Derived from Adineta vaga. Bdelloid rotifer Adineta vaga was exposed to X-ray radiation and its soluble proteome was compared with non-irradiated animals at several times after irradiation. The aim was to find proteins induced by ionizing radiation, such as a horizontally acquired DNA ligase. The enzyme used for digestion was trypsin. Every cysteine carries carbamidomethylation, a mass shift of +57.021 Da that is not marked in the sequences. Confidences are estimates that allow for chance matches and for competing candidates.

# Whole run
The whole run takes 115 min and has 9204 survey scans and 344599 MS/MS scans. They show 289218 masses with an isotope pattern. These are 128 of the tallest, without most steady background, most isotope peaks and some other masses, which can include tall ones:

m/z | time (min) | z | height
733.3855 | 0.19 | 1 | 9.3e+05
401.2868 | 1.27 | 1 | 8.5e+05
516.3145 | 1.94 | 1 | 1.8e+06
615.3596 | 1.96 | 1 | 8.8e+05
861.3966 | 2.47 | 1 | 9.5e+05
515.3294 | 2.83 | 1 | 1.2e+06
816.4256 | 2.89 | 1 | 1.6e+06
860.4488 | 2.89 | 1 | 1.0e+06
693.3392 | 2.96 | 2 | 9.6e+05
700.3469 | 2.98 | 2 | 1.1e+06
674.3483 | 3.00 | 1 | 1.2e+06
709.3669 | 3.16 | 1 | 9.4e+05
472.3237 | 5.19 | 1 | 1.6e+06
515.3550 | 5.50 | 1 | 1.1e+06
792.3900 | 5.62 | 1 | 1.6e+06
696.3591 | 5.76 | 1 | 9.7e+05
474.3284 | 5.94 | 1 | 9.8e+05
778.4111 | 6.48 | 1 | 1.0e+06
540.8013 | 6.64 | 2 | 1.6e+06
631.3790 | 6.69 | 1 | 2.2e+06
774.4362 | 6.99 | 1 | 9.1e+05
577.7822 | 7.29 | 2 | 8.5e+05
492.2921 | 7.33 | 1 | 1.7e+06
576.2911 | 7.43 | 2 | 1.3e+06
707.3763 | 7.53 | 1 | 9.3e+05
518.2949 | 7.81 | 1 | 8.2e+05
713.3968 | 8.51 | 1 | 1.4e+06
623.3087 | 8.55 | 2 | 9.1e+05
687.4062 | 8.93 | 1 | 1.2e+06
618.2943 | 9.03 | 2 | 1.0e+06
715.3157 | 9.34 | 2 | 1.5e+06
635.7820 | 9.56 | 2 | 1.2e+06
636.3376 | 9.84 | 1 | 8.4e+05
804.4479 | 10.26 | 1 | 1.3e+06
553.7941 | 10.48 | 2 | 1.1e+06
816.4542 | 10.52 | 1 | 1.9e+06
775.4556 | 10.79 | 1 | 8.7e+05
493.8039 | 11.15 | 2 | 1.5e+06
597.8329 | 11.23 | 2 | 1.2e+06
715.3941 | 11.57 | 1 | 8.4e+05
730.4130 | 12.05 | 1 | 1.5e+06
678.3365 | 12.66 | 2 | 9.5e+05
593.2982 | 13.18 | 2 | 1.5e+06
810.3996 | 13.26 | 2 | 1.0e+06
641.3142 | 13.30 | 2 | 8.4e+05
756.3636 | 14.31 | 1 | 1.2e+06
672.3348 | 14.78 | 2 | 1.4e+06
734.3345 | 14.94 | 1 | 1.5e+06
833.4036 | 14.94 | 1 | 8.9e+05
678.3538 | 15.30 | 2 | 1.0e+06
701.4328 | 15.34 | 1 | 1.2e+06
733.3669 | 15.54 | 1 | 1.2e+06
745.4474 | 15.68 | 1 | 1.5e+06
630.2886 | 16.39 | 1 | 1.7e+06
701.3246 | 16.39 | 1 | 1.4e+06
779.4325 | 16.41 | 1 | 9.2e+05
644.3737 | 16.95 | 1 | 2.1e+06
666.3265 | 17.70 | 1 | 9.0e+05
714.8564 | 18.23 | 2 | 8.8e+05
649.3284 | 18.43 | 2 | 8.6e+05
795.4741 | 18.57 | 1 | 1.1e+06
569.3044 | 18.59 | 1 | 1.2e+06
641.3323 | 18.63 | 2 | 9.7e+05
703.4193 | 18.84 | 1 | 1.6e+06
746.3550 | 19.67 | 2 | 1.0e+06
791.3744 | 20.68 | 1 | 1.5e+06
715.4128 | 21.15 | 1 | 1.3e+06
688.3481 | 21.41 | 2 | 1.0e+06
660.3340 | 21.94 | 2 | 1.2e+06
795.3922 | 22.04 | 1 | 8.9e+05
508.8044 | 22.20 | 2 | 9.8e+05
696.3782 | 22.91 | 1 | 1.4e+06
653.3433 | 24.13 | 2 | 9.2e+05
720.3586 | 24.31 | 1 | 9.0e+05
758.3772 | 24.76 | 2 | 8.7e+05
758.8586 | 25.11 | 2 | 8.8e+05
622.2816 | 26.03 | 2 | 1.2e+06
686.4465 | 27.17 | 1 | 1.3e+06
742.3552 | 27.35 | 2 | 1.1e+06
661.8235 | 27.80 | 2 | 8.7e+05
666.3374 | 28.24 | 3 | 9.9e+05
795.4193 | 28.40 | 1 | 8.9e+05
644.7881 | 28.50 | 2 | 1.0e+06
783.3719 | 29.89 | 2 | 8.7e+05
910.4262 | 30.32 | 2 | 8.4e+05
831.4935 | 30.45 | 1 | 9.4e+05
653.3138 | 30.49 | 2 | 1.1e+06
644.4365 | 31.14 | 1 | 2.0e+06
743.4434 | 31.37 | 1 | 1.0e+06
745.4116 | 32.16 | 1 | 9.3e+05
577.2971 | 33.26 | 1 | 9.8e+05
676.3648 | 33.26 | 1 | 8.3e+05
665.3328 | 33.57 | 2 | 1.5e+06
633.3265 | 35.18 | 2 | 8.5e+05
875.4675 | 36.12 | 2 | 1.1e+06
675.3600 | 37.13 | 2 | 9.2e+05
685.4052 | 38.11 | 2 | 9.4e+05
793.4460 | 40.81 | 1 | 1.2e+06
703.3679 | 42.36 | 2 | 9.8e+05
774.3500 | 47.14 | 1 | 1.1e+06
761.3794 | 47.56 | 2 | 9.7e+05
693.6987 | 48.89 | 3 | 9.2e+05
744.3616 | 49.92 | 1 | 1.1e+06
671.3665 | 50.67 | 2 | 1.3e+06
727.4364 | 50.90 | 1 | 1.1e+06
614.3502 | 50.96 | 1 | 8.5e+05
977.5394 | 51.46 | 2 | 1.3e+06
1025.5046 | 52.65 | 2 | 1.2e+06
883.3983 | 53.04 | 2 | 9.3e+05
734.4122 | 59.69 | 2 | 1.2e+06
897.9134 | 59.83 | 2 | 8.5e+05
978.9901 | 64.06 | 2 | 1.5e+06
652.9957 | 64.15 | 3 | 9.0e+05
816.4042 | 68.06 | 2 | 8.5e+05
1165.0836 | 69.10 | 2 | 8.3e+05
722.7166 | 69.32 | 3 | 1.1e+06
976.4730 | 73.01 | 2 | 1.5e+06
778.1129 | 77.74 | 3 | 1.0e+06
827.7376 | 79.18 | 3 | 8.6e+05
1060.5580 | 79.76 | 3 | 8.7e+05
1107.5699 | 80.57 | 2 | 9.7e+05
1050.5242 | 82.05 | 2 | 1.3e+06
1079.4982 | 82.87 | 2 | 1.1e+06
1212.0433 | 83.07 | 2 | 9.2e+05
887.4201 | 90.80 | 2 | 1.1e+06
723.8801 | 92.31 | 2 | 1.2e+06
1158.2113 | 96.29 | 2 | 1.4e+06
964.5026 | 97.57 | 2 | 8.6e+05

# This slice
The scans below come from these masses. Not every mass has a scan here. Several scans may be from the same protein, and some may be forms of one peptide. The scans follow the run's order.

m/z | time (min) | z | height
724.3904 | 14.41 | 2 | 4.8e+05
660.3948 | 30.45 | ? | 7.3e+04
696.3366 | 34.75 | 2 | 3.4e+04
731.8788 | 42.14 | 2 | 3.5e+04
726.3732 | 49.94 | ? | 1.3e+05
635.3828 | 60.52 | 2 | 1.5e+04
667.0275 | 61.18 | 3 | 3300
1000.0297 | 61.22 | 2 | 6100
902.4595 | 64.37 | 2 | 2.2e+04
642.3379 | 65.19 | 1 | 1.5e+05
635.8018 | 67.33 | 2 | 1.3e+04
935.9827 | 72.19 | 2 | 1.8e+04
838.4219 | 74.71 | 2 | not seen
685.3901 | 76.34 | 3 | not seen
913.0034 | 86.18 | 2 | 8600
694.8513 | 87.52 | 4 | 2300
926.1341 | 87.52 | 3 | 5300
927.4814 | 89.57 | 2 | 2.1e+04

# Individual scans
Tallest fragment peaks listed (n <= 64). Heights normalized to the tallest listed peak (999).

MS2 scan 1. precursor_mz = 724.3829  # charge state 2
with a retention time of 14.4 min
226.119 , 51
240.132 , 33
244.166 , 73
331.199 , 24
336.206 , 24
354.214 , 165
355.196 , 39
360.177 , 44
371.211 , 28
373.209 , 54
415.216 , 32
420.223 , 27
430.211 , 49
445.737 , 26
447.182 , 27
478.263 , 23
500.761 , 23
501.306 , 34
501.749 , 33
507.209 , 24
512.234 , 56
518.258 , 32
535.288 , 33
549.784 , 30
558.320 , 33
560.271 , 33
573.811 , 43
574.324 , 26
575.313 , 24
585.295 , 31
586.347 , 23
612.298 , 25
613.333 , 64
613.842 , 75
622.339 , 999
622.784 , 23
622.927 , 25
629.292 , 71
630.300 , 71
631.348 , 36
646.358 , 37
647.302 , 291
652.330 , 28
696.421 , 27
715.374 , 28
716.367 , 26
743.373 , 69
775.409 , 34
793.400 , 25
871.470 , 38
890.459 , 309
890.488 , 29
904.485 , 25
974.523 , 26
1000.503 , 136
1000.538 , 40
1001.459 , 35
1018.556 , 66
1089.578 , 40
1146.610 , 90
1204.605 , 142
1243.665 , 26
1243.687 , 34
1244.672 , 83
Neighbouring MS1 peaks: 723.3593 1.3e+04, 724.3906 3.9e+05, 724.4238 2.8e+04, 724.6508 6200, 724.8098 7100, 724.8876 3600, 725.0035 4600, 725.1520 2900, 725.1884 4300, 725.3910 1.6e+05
Candidate peptides: no reliable match

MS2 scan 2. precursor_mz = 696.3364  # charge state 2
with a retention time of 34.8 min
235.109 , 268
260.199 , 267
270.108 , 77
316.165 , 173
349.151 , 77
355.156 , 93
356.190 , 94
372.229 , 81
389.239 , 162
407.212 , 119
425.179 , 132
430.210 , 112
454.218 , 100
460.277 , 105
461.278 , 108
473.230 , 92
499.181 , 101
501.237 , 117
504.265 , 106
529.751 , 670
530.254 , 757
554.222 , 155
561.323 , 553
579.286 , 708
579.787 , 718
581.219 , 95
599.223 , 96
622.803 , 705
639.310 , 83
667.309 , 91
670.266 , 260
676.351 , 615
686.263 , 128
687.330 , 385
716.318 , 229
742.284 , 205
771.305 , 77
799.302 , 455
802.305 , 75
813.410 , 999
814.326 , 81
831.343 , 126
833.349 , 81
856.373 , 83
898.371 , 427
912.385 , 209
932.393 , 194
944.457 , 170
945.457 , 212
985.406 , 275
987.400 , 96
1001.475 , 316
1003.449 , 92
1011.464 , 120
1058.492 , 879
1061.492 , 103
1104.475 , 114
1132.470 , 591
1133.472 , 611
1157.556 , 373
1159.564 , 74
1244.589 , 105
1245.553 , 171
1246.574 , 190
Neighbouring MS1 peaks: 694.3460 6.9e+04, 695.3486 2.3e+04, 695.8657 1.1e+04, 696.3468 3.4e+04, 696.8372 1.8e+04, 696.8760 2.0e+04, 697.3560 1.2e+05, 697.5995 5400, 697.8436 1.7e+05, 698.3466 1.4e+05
Candidate peptides:
  FSVGGMHDTAEIK (confidence 0.99)
Protein: Lon protease homolog, mitochondrial (BJG266_LOCUS12249, A0A814BUV4, Adineta steineri)
Labelled peaks:
| m/z | ion |
|---|---|
| 813.41 | y7 |
| 1058.49 | y10 |
| 530.25 | y10^2 iso1 |
| 579.79 | y11^2 iso1 |
| 579.29 | y11^2 |
| 622.80 | y12^2 |
| 529.75 | y10^2 |
| 676.35 | y6 |
| 1133.47 | b11 iso1 |
| 1132.47 | b11 |
| 561.32 | y5 |
| 687.33 | precursor-18^2 |
| 1157.56 | y11 |
| 1001.48 | y9 |
| 985.41 | b10-18 |
| 235.11 | b2 |
| 260.20 | y2 |
| 716.32 | b7 |
| 932.39 | b9 |
| 316.17 | b3-18 |
| 1245.55 | b12 |
| 944.46 | y8 |
| 389.24 | y3 |
| 425.18 | int HDTA |
| 831.34 | b8 |
| 407.21 | y7^2 |
| 501.24 | y9^2 |
| 1104.48 | a11 |
| 430.21 | b5-18 |
| 460.28 | y4 |
| 1244.59 | y12 |

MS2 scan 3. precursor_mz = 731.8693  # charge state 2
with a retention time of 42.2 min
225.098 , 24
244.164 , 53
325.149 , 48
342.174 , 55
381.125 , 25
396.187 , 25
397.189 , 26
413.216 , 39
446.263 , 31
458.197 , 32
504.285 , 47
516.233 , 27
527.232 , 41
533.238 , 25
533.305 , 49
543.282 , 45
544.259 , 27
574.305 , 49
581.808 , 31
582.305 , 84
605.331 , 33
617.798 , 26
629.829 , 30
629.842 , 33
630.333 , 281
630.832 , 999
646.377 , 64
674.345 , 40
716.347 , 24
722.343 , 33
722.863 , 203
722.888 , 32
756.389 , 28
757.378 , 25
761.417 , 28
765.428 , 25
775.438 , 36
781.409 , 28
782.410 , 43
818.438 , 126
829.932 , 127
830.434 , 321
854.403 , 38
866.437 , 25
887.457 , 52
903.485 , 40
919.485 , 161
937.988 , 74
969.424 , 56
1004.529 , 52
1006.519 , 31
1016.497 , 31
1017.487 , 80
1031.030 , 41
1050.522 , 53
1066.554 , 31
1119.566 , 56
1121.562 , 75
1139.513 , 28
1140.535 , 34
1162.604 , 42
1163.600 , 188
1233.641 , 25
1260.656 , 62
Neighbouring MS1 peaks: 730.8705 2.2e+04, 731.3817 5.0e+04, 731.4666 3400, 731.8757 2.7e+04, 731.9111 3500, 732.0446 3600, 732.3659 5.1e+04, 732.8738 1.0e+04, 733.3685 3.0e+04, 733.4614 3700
Candidate peptides:
  QNVAMTGEVSLTGR (confidence 0.99)
Protein: Lon protease homolog, mitochondrial (BJG266_LOCUS12249, A0A814BUV4, Adineta steineri)
Labelled peaks:
| m/z | ion |
|---|---|
| 722.86 | precursor-18^2 |
| 919.49 | y9 |
| 818.44 | y8 |
| 1121.56 | y11 |
| 342.17 | b3 |
| 1050.52 | y10 |
| 533.31 | y5 |
| 325.15 | b3-17 |
| 527.23 | b5-17 |
| 413.22 | b4 |
| 761.42 | y7 |
| 544.26 | b5 |
| 396.19 | b4-17 |
| 225.10 | b2-18 |

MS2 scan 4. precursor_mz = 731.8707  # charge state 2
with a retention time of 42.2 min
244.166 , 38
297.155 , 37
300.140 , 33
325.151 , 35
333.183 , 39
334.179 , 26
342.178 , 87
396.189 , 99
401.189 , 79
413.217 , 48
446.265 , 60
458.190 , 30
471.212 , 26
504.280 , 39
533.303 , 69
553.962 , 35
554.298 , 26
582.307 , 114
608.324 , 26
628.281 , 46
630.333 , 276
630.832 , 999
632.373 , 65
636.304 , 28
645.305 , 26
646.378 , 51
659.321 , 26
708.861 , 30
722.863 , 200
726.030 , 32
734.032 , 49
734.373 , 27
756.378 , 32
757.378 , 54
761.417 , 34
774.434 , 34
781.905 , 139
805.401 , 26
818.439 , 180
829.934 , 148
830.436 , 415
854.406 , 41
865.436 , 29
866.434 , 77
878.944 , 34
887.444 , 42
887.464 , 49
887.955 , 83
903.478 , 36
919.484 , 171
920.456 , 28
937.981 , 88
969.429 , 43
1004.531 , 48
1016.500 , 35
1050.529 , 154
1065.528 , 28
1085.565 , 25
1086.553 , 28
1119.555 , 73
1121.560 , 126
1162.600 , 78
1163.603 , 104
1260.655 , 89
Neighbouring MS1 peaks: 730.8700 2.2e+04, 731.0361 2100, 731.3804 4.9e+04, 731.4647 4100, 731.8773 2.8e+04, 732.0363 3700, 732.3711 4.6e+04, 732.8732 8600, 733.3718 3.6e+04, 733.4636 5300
The same precursor as scan 3 and at about the same time. Recurring here: scan 3's b3, b4, y5, y7, y8, y9, y10 and y11.
Candidate peptides:
  QNVAMTGEVSLTGR (confidence 0.99)
Protein: Lon protease homolog, mitochondrial (BJG266_LOCUS12249, A0A814BUV4, Adineta steineri)
Labelled peaks:
| m/z | ion |
|---|---|
| 722.86 | precursor-18^2 |
| 818.44 | y8 |
| 919.48 | y9 |
| 1050.53 | y10 |
| 1121.56 | y11 |
| 396.19 | b4-17 |
| 342.18 | b3 |
| 533.30 | y5 |
| 632.37 | y6 |
| 446.27 | y4 |
| 413.22 | b4 |
| 628.28 | b6-17 |
| 333.18 | y3 |
| 325.15 | b3-17 |
| 761.42 | y7 |
| 659.32 | y13-17^2 |
| 645.31 | b6 |

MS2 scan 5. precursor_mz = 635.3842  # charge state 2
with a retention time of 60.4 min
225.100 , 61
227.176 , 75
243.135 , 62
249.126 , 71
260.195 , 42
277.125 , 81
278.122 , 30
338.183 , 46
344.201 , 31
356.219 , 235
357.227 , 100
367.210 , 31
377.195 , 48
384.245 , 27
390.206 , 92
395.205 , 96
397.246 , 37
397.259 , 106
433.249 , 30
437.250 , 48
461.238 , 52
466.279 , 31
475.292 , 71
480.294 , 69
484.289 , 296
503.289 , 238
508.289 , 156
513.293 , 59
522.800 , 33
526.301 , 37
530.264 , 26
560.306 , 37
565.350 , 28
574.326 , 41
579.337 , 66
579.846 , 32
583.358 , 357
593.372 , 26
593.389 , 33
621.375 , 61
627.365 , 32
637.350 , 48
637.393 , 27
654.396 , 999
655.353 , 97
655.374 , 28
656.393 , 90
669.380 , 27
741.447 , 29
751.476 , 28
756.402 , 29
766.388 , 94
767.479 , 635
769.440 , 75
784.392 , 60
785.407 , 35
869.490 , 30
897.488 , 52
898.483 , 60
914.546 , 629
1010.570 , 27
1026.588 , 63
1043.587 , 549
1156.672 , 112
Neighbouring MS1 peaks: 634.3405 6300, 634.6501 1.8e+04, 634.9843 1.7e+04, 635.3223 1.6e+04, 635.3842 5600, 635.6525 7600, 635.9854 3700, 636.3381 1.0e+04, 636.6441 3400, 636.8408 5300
Candidate peptides:
  ILEFIAVSHLK (confidence 0.99)
Protein: Lon protease homolog, mitochondrial (BJG266_LOCUS12249, A0A814BUV4, Adineta steineri)
Labelled peaks:
| m/z | ion |
|---|---|
| 654.40 | y6 |
| 767.48 | y7 |
| 914.55 | y8 |
| 1043.59 | y9 |
| 583.36 | y5 |
| 484.29 | y4 |
| 503.29 | b4 |
| 356.22 | b3 |
| 1156.67 | y10 |
| 397.26 | y3 |
| 395.21 | int AVSH |
| 390.21 | int LEF |
| 227.18 | b2 |
| 475.29 | a4 |
| 243.14 | int LE |
| 225.10 | int SH |
| 513.29 | y9-18^2 |
| 461.24 | int EFIA |
| 437.25 | int VSHL |
| 338.18 | int SHL |
| 260.20 | y2 |
| 466.28 | y4-18 |
| 565.35 | y5-18 |
| 1010.57 | b9 |
| 384.25 | y7^2 |

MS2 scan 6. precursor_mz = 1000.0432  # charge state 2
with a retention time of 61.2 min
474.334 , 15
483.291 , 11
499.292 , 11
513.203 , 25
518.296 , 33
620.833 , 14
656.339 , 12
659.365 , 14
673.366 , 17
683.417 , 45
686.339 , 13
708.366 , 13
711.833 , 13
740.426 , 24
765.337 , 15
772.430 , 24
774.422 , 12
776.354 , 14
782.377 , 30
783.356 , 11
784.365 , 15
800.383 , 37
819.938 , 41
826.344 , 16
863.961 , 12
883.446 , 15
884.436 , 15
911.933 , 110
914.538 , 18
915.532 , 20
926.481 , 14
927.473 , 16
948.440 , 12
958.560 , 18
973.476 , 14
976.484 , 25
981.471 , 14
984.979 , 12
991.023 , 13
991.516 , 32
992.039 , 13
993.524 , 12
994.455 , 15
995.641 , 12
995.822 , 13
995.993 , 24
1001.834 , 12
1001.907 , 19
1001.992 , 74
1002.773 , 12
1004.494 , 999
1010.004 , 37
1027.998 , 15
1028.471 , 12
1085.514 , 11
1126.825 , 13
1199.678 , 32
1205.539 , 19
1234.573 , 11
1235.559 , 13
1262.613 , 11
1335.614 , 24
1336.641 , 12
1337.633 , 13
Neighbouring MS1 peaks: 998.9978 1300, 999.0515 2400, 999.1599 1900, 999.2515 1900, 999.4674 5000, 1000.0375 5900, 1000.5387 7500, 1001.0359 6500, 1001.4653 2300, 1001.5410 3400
Candidate peptides:
  KQIEQLGEDNIEQLITK (confidence 0.90)
Protein: Kelch domain-containing protein 4 (EDS130_LOCUS27101, A0A814YSU3, Adineta ricciae)
Labelled peaks:
| m/z | ion |
|---|---|
| 991.52 | precursor-17^2 |
| 740.43 | b6 |
| 958.56 | y8 |
| 927.47 | y16-17^2 |
| 474.33 | y4 |
| 926.48 | b8 |
| 991.02 | precursor-18^2 |
| 499.29 | b4 |

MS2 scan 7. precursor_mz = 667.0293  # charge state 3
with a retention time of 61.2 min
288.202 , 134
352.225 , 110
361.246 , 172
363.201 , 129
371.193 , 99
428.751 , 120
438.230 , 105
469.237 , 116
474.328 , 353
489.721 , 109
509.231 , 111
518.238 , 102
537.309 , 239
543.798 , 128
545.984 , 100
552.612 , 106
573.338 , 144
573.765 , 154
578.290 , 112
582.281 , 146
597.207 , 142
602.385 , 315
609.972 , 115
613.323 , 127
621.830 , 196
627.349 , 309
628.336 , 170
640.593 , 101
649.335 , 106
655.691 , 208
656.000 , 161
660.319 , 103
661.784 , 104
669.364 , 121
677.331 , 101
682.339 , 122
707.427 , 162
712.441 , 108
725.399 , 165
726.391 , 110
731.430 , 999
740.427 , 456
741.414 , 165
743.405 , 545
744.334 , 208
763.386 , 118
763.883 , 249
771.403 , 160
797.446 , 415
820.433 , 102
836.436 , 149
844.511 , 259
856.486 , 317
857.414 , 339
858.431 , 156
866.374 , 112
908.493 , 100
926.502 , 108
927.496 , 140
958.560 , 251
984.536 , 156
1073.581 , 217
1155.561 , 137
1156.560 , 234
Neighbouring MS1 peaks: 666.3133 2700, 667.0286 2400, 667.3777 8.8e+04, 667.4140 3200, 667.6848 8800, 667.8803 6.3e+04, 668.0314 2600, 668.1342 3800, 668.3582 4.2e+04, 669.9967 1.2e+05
Same neutral mass as scan 6, at another charge and at about the same time. Recurring here: scan 6's b6, b8, y4 and y8.
Candidate peptides:
  KQIEQLGEDNIEQLITK (confidence 0.99)
Protein: Kelch domain-containing protein 4 (EDS130_LOCUS27101, A0A814YSU3, Adineta ricciae)
Labelled peaks:
| m/z | ion |
|---|---|
| 731.43 | y6 |
| 740.43 | b6 |
| 797.45 | b7 |
| 474.33 | y4 |
| 602.39 | y5 |
| 627.35 | b5 |
| 844.51 | y7 |
| 958.56 | y8 |
| 1073.58 | y9 |
| 361.25 | y3 |
| 927.50 | y16-17^2 |
| 1155.56 | b10 |
| 763.39 | b13^2 |
| 578.29 | b10^2 |
| 926.50 | b8 |
| 908.49 | b8-18 |
| 371.19 | int QIE |

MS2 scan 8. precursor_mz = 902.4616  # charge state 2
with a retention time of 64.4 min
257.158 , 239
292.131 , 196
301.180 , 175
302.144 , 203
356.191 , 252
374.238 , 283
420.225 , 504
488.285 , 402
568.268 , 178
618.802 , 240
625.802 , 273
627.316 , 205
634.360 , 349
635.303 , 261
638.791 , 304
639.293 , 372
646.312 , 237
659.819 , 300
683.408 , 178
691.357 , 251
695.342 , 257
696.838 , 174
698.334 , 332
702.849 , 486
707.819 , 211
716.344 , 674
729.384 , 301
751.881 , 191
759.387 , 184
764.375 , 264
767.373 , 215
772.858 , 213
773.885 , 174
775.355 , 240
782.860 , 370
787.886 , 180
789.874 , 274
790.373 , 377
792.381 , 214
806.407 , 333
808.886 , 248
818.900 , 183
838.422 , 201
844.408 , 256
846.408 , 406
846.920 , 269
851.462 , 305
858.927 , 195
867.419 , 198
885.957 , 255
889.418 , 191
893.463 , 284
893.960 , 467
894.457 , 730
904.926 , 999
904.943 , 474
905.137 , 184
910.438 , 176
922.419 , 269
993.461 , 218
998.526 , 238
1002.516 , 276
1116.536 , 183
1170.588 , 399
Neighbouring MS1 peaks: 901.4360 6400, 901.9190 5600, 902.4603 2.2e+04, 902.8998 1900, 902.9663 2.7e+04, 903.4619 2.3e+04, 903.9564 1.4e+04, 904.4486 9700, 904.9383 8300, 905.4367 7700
Candidate peptides:
  KQYTLGDFYSLNLNK (confidence 0.90)
Protein: Kelch domain-containing protein 4 (EDS130_LOCUS27101, A0A814YSU3, Adineta ricciae)
Labelled peaks:
| m/z | ion |
|---|---|
| 894.46 | precursor-17^2 iso1 |
| 420.23 | b3 |
| 893.96 | precursor-17^2 |
| 488.29 | y4 |
| 1170.59 | y10 |
| 634.36 | b5 |
| 806.41 | b7 |
| 851.46 | y7 |
| 893.46 | precursor-18^2 |
| 374.24 | y3 |
| 257.16 | b2 |
| 998.53 | y8 |
| 838.42 | y14^2 |
| 1116.54 | b9 |

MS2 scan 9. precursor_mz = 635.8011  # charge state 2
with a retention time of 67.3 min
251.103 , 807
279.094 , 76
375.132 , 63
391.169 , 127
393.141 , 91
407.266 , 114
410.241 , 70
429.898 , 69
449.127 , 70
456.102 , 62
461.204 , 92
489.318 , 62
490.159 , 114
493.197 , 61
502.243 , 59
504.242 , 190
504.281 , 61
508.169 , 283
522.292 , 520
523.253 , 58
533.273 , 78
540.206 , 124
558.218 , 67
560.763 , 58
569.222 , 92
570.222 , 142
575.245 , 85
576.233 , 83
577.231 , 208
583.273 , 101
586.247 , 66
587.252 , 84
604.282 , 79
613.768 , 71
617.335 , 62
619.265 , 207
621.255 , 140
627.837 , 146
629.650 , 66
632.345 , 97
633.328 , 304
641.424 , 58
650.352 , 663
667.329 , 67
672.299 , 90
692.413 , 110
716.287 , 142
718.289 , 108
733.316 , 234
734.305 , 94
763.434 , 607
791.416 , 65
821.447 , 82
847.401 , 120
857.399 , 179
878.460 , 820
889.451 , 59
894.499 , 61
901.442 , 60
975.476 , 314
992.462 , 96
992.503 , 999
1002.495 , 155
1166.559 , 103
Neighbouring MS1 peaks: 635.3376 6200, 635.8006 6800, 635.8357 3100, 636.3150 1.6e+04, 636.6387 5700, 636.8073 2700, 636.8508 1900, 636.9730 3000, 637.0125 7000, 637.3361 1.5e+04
Candidate peptides:
  DYNDLQDFIK (confidence 0.99)
Protein: Lon protease homolog, mitochondrial (BJG266_LOCUS12249, A0A814BUV4, Adineta steineri)
Labelled peaks:
| m/z | ion |
|---|---|
| 992.50 | y8 |
| 878.46 | y7 |
| 251.10 | a2 |
| 650.35 | y5 |
| 763.43 | y6 |
| 522.29 | y4 |
| 975.48 | y8-17 |
| 633.33 | y5-17 |
| 508.17 | b4 |
| 504.24 | int LQDF |
| 621.26 | b5 |
| 407.27 | y3 |
| 490.16 | b4-18 |
| 632.35 | y5-18 |
| 393.14 | b3 |
| 279.09 | b2 |
| 375.13 | b3-18 |
| 504.28 | y4-18 |

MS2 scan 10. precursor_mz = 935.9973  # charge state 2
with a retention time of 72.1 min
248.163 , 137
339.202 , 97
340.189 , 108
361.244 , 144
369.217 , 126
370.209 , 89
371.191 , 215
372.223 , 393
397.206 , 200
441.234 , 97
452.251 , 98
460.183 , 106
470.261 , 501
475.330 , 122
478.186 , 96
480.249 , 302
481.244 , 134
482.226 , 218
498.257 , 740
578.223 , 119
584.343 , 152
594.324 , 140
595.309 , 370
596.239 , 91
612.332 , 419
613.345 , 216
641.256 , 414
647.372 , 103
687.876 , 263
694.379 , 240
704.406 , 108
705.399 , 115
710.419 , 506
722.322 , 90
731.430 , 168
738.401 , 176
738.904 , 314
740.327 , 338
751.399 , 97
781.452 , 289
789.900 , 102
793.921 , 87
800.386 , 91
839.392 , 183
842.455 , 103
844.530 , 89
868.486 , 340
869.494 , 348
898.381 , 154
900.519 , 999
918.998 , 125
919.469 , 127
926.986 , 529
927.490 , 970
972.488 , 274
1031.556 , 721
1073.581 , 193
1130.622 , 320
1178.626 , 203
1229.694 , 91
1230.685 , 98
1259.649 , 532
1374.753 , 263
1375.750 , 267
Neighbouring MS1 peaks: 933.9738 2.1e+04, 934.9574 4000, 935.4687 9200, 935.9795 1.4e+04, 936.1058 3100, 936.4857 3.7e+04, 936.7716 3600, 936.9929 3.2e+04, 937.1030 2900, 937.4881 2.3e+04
Against scan 7, the neutral mass is about 128.09 Da lighter. Shared peaks include that scan's y3, y6 and y9. Shifted by that mass: scan 7's b6 to 612.33 (b5 here).
Candidate peptides:
  QIEQLGEDNIEQLITK (confidence 0.90)
Protein: Kelch domain-containing protein 4 (EDS130_LOCUS27101, A0A814YSU3, Adineta ricciae)
Labelled peaks:
| m/z | ion |
|---|---|
| 927.49 | precursor-17^2 |
| 1259.65 | y11 |
| 926.99 | precursor-18^2 |
| 612.33 | b5 |
| 595.31 | b5-17 |
| 482.23 | b4-17 |
| 371.19 | b3 |
| 1073.58 | y9 |
| 731.43 | y6 |
| 584.34 | a5 |
| 361.24 | y3 |
| 594.32 | b5-18 |
| 248.16 | y2 |
| 481.24 | b4-18 |
Further peaks fit a co-eluting peptide: GPIETPVFMPVGTQGTLK [z=2] - b4 397.21, b5 498.26, y6 647.37, b7 694.38, y9 900.52, b9 972.49, y10 1031.56, y11 1178.63

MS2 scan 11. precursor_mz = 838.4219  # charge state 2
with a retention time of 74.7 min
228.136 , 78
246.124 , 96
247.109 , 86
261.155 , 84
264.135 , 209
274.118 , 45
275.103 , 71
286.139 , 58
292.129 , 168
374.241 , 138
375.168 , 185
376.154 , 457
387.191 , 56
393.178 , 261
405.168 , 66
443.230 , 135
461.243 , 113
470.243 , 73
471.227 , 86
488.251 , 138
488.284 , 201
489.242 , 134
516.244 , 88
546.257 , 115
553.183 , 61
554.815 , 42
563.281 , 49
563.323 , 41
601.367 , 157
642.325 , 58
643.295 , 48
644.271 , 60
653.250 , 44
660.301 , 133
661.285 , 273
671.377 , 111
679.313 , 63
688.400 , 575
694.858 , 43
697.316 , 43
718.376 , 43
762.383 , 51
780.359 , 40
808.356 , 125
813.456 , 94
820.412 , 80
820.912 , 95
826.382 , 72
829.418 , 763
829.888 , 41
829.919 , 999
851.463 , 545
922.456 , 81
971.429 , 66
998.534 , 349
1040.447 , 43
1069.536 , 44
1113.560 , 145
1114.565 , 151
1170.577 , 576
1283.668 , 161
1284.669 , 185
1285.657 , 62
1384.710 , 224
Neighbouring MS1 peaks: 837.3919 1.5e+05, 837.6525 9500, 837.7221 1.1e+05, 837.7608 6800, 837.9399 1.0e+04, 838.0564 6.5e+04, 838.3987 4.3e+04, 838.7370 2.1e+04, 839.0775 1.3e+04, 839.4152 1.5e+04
Relative to scan 8, the neutral mass is about 128.08 Da lighter. The peaks in common include that scan's y3, y4, y7, y8 and y10.
Candidate peptides:
  QYTLGDFYSLNLNK (confidence 0.99)
Protein: Kelch domain-containing protein 4 (EDS130_LOCUS27101, A0A814YSU3, Adineta ricciae)
Labelled peaks:
| m/z | ion |
|---|---|
| 829.92 | precursor-18^2 iso1 |
| 829.42 | precursor-18^2 |
| 1170.58 | y10 |
| 688.40 | y6 |
| 851.46 | y7 |
| 376.15 | b3-17 |
| 998.53 | y8 |
| 661.29 | b6-17 |
| 393.18 | b3 |
| 1384.71 | y12 |
| 264.14 | a2 |
| 488.28 | y4 |
| 375.17 | b3-18 |
| 1284.67 | y11 iso1 |
| 292.13 | b2 |
| 1283.67 | y11 |
| 601.37 | y5 |
| 1114.57 | y9 iso1 |
| 1113.56 | y9 |
| 374.24 | y3 |
| 488.25 | b4-18 |
| 660.30 | b6-18 |
| 808.36 | b7-17 |
| 546.26 | b5-17 |
| 671.38 | y6-17 |
| 261.16 | y2 |
| 228.14 | int LN |
| 275.10 | b2-17 |
| 286.14 | int LGD |
| 387.19 | int TLGD |
| 563.28 | b5 |
| 274.12 | b2-18 |

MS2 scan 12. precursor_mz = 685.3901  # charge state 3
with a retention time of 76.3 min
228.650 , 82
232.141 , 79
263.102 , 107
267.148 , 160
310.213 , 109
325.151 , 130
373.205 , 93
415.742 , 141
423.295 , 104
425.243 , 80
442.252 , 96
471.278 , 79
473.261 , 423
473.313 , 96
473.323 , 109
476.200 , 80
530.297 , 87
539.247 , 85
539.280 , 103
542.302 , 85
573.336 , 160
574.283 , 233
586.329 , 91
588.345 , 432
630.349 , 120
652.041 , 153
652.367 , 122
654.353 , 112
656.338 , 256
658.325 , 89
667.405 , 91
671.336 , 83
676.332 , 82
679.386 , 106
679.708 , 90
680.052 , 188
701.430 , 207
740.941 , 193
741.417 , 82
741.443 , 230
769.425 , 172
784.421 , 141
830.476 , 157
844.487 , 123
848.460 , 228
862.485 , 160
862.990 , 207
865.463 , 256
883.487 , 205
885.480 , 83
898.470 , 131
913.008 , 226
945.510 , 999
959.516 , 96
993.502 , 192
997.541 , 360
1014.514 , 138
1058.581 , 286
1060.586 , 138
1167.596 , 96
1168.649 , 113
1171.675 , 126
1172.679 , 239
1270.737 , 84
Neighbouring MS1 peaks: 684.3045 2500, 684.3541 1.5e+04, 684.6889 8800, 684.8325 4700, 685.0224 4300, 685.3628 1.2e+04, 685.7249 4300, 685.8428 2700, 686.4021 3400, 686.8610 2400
Candidate peptides:
  TKTENPLVLIDEIDKIGR (confidence 0.99)
Protein: Lon protease homolog, mitochondrial (BJG266_LOCUS12249, A0A814BUV4, Adineta steineri)
Labelled peaks:
| m/z | ion |
|---|---|
| 945.51 | y8 |
| 588.35 | y5 |
| 473.26 | y8^2 |
| 1058.58 | y9 |
| 574.28 | b5 |
| 741.44 | y13^2 iso1 |
| 913.01 | y16^2 |
| 701.43 | y6 |
| 862.99 | y15^2 iso1 |
| 883.49 | b8 |
| 740.94 | y13^2 |
| 862.49 | y15^2 |
| 830.48 | y7 |
| 415.74 | y7^2 |
| 784.42 | b7 |
| 1171.68 | y10 |
| 310.21 | int PLV |
| 473.32 | y4 |
| 679.39 | precursor-18^3 |
| 423.30 | int PLVL |
| 442.25 | b8^2 |
| 586.33 | y10^2 |
| 679.71 | precursor-17^3 |
| 1270.74 | y11 |
| 671.34 | b6 |
| 228.65 | y4-17^2 |
| 232.14 | y2 |
Further peaks fit a co-eluting peptide: TTGIVEINFTFK [z=2] - y5 656.34, y6 769.43, y7 898.47, y8 997.54

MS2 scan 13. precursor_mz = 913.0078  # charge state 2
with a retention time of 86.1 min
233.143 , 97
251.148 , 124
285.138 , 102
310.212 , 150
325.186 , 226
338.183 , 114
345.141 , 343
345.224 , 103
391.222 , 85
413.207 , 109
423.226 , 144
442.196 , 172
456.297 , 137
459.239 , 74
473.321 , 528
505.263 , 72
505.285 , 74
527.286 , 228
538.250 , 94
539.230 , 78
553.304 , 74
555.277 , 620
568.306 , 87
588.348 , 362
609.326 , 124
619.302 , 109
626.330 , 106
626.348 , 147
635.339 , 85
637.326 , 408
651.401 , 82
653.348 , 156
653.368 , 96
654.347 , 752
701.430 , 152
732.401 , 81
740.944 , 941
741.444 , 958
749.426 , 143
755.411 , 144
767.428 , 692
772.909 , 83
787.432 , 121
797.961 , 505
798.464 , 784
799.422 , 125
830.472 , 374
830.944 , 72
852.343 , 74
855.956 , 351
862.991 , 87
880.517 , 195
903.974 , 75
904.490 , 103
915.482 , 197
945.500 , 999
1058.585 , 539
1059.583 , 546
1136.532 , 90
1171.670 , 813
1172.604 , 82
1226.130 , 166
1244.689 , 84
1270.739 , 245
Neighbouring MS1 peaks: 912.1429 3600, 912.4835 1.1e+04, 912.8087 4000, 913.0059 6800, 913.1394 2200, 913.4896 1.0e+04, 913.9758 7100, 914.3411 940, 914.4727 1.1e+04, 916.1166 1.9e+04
Relative to scan 12, this peptide measures about 229.15 Da lighter. Shared peaks include scan 12's y5, y6, y7, y8, y9, y10, y11 and y13^2. Shifted by that mass: that scan's b5 to 345.14 (b3 here), b6 to 442.20 (b4 here), b7 to 555.28 (b5 here), b8 to 654.35 (b6 here).
Candidate peptides:
  TENPLVLIDEIDKIGR (confidence 0.99)
Protein: Lon protease homolog, mitochondrial (BJG266_LOCUS12249, A0A814BUV4, Adineta steineri)
Labelled peaks:
| m/z | ion |
|---|---|
| 945.50 | y8 |
| 741.44 | y13^2 iso1 |
| 740.94 | y13^2 |
| 1171.67 | y10 |
| 798.46 | y14^2 iso1 |
| 654.35 | b6 |
| 767.43 | b7 |
| 555.28 | b5 |
| 1059.58 | y9 iso1 |
| 1058.59 | y9 |
| 473.32 | y4 |
| 797.96 | y14^2 |
| 637.33 | b6-17 |
| 830.47 | y7 |
| 588.35 | y5 |
| 345.14 | b3 |
| 1270.74 | y11 |
| 527.29 | a5 |
| 325.19 | int NPL |
| 880.52 | b8 |
| 442.20 | b4 |
| 701.43 | y6 |
| 310.21 | int PLV |
| 626.35 | a6 |
| 749.43 | b7-18 |
| 456.30 | y4-17 |
| 904.49 | precursor-17^2 |
| 345.22 | y3 |
| 538.25 | b5-17 |

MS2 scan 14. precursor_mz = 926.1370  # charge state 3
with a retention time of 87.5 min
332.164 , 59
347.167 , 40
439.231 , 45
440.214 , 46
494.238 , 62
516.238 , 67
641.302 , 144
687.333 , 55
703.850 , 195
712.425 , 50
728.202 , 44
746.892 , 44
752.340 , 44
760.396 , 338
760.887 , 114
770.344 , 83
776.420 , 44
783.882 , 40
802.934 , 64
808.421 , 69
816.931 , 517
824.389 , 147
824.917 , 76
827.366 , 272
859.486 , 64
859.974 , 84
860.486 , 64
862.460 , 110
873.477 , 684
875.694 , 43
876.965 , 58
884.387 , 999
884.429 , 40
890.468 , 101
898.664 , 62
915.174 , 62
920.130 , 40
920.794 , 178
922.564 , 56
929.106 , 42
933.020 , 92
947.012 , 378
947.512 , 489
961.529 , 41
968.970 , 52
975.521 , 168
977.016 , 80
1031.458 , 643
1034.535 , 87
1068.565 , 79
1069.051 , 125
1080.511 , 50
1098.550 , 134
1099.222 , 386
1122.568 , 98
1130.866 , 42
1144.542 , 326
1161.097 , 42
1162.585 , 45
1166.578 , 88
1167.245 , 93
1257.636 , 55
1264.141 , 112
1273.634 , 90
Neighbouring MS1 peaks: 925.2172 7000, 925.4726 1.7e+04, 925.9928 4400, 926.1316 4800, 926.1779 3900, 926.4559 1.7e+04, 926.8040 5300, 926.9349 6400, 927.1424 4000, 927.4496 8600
Candidate peptides:
  ANASLTEHPLKDELLLFGGEFFDGR (confidence 0.99)
Protein: Kelch domain-containing protein 4 (EDS130_LOCUS27101, A0A814YSU3, Adineta ricciae)
Labelled peaks:
| m/z | ion |
|---|---|
| 884.39 | y8 |
| 873.48 | b16^2 |
| 1031.46 | y9 |
| 816.93 | b15^2 |
| 947.51 | b17^2 iso1 |
| 947.01 | b17^2 |
| 760.40 | b14^2 |
| 1144.54 | y10 |
| 827.37 | y7 |
| 703.85 | b13^2 |
| 975.52 | b18^2 |
| 824.39 | b8 |
| 641.30 | y5 |
| 1264.14 | b23-18^2 |
| 1034.54 | b10 |
| 770.34 | y6 |
| 977.02 | y17^2 |
| 1068.57 | b20^2 |
| 808.42 | b15-17^2 |
| 516.24 | y9^2 |
| 494.24 | y4 |
| 687.33 | b7 |
| 1257.64 | y11 |
| 440.21 | b5-17 |
| 439.23 | b5-18 |
| 752.34 | y6-18 |
| 347.17 | y3 |
| 920.13 | precursor-18^3 |

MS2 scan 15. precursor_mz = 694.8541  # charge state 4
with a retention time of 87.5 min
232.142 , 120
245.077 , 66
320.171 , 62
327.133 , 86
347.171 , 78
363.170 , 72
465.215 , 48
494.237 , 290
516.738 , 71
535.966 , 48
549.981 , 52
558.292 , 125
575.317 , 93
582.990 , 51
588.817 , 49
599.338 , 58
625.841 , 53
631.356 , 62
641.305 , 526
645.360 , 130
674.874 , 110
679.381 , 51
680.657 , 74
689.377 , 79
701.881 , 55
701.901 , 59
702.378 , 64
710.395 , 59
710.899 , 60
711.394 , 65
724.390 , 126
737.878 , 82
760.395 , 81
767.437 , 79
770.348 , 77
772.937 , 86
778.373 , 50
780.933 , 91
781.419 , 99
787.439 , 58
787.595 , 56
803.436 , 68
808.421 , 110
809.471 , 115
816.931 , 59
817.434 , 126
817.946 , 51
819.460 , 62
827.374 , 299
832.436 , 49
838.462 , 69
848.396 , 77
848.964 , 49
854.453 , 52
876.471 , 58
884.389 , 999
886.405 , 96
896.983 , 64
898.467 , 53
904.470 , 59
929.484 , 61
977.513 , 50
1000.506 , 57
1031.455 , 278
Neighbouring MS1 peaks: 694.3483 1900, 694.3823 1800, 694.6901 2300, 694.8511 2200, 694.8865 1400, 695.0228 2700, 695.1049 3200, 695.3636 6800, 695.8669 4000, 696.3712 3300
Same neutral mass as scan 14, in a different charge state and at about the same time. Recurring here: scan 14's b15^2, y3, y4, y5, y6, y7, y8 and y9.
Candidate peptides:
  ANASLTEHPLKDELLLFGGEFFDGR (confidence 0.90)
Protein: Kelch domain-containing protein 4 (EDS130_LOCUS27101, A0A814YSU3, Adineta ricciae)
Labelled peaks:
| m/z | ion |
|---|---|
| 884.39 | y8 |
| 641.31 | y5 |
| 827.37 | y7 |
| 494.24 | y4 |
| 1031.46 | y9 |
| 558.29 | b6 |
| 232.14 | y2 |
| 808.42 | b15-17^2 |
| 327.13 | b4-17 |
| 760.40 | b14^2 |
| 347.17 | y3 |
| 770.35 | y6 |
| 245.08 | int DE |
| 816.93 | b15^2 |

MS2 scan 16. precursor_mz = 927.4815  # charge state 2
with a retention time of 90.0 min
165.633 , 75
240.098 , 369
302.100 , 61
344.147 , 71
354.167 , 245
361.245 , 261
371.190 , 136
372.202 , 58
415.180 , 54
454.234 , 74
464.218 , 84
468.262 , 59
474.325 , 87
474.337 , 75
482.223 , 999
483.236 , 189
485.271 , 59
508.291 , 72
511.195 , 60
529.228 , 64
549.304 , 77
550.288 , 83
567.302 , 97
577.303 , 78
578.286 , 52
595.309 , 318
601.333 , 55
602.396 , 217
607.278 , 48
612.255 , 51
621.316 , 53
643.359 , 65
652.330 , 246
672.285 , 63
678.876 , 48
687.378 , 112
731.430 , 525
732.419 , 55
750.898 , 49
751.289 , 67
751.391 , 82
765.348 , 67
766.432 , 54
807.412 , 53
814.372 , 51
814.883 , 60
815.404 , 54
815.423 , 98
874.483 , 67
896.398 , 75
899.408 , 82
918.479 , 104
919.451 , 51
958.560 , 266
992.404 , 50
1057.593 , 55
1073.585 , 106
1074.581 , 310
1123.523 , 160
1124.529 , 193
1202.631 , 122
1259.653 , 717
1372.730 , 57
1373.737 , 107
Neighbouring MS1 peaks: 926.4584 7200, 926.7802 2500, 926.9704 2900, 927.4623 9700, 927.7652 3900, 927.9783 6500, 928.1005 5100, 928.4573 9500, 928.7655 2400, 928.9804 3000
Against scan 10, the neutral mass is about 17.03 Da lighter. The peaks in common include scan 10's y3, y6, y9 and y11. Moved by the same mass: that scan's b3 to 354.17, b5 to 595.31.
Candidate peptides:
  (-17.03)-QIEQLGEDNIEQLITK (confidence 0.99)
Protein: Kelch domain-containing protein 4 (EDS130_LOCUS27101, A0A814YSU3, Adineta ricciae)
Labelled peaks:
| m/z | ion |
|---|---|
| 482.22 | b4 |
| 1259.65 | y11 |
| 731.43 | y6 |
| 595.31 | b5 |
| 958.56 | y8 |
| 361.25 | y3 |
| 652.33 | b6 |
| 354.17 | b3 |
| 602.40 | y5 |
| 1124.53 | b10 iso1 |
| 1123.52 | b10 |
| 371.19 | int IEQ |
| 1202.63 | y10 |
| 1073.59 | y9 |
| 918.48 | precursor-18^2 |
| 815.42 | y14^2 |
| 474.33 | y4 |
| 464.22 | b4-18 |
| 577.30 | b5-18 |
| 896.40 | b8 |
| 302.10 | int GED |
| 1372.73 | y12 |
| 415.18 | int LGED |
| 621.32 | y11-18^2 |
| 578.29 | b5-17 |
| 750.90 | y13^2 |

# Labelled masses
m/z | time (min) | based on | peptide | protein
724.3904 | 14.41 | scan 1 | not assigned | -
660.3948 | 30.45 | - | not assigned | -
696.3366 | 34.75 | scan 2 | FSVGGMHDTAEIK | Lon protease homolog, mitochondrial (A0A814BUV4)
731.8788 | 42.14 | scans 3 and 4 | QNVAMTGEVSLTGR | Lon protease homolog, mitochondrial (A0A814BUV4)
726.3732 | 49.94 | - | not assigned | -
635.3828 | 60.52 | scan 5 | ILEFIAVSHLK | Lon protease homolog, mitochondrial (A0A814BUV4)
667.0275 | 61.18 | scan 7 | KQIEQLGEDNIEQLITK | Kelch domain-containing protein 4 (A0A814YSU3)
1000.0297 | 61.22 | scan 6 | KQIEQLGEDNIEQLITK | Kelch domain-containing protein 4 (A0A814YSU3)
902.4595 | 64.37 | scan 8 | KQYTLGDFYSLNLNK | Kelch domain-containing protein 4 (A0A814YSU3)
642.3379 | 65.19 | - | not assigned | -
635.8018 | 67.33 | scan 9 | DYNDLQDFIK | Lon protease homolog, mitochondrial (A0A814BUV4)
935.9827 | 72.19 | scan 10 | QIEQLGEDNIEQLITK | Kelch domain-containing protein 4 (A0A814YSU3)
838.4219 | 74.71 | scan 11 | QYTLGDFYSLNLNK | Kelch domain-containing protein 4 (A0A814YSU3)
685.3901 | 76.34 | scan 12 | TKTENPLVLIDEIDKIGR | Lon protease homolog, mitochondrial (A0A814BUV4)
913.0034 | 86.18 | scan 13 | TENPLVLIDEIDKIGR | Lon protease homolog, mitochondrial (A0A814BUV4)
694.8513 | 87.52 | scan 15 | ANASLTEHPLKDELLLFGGEFFDGR | Kelch domain-containing protein 4 (A0A814YSU3)
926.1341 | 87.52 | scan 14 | ANASLTEHPLKDELLLFGGEFFDGR | Kelch domain-containing protein 4 (A0A814YSU3)
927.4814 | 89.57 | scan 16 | (-17.03)-QIEQLGEDNIEQLITK | Kelch domain-containing protein 4 (A0A814YSU3)

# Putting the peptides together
- Scans 2, 3, 4, 5, 9, 12 and 13: 6 peptides of Lon protease homolog, mitochondrial (BJG266_LOCUS12249, A0A814BUV4, Adineta steineri). These scans cover residues 576-586, 622-634, 655-672, 961-974 and 1005-1014 of its 1283 residues.
- Scans 6, 7, 8, 10, 11, 14, 15 and 16: 5 peptides of Kelch domain-containing protein 4 (EDS130_LOCUS27101, A0A814YSU3, Adineta ricciae). These scans cover residues 31-47, 72-96 and 403-417 of its 528 residues.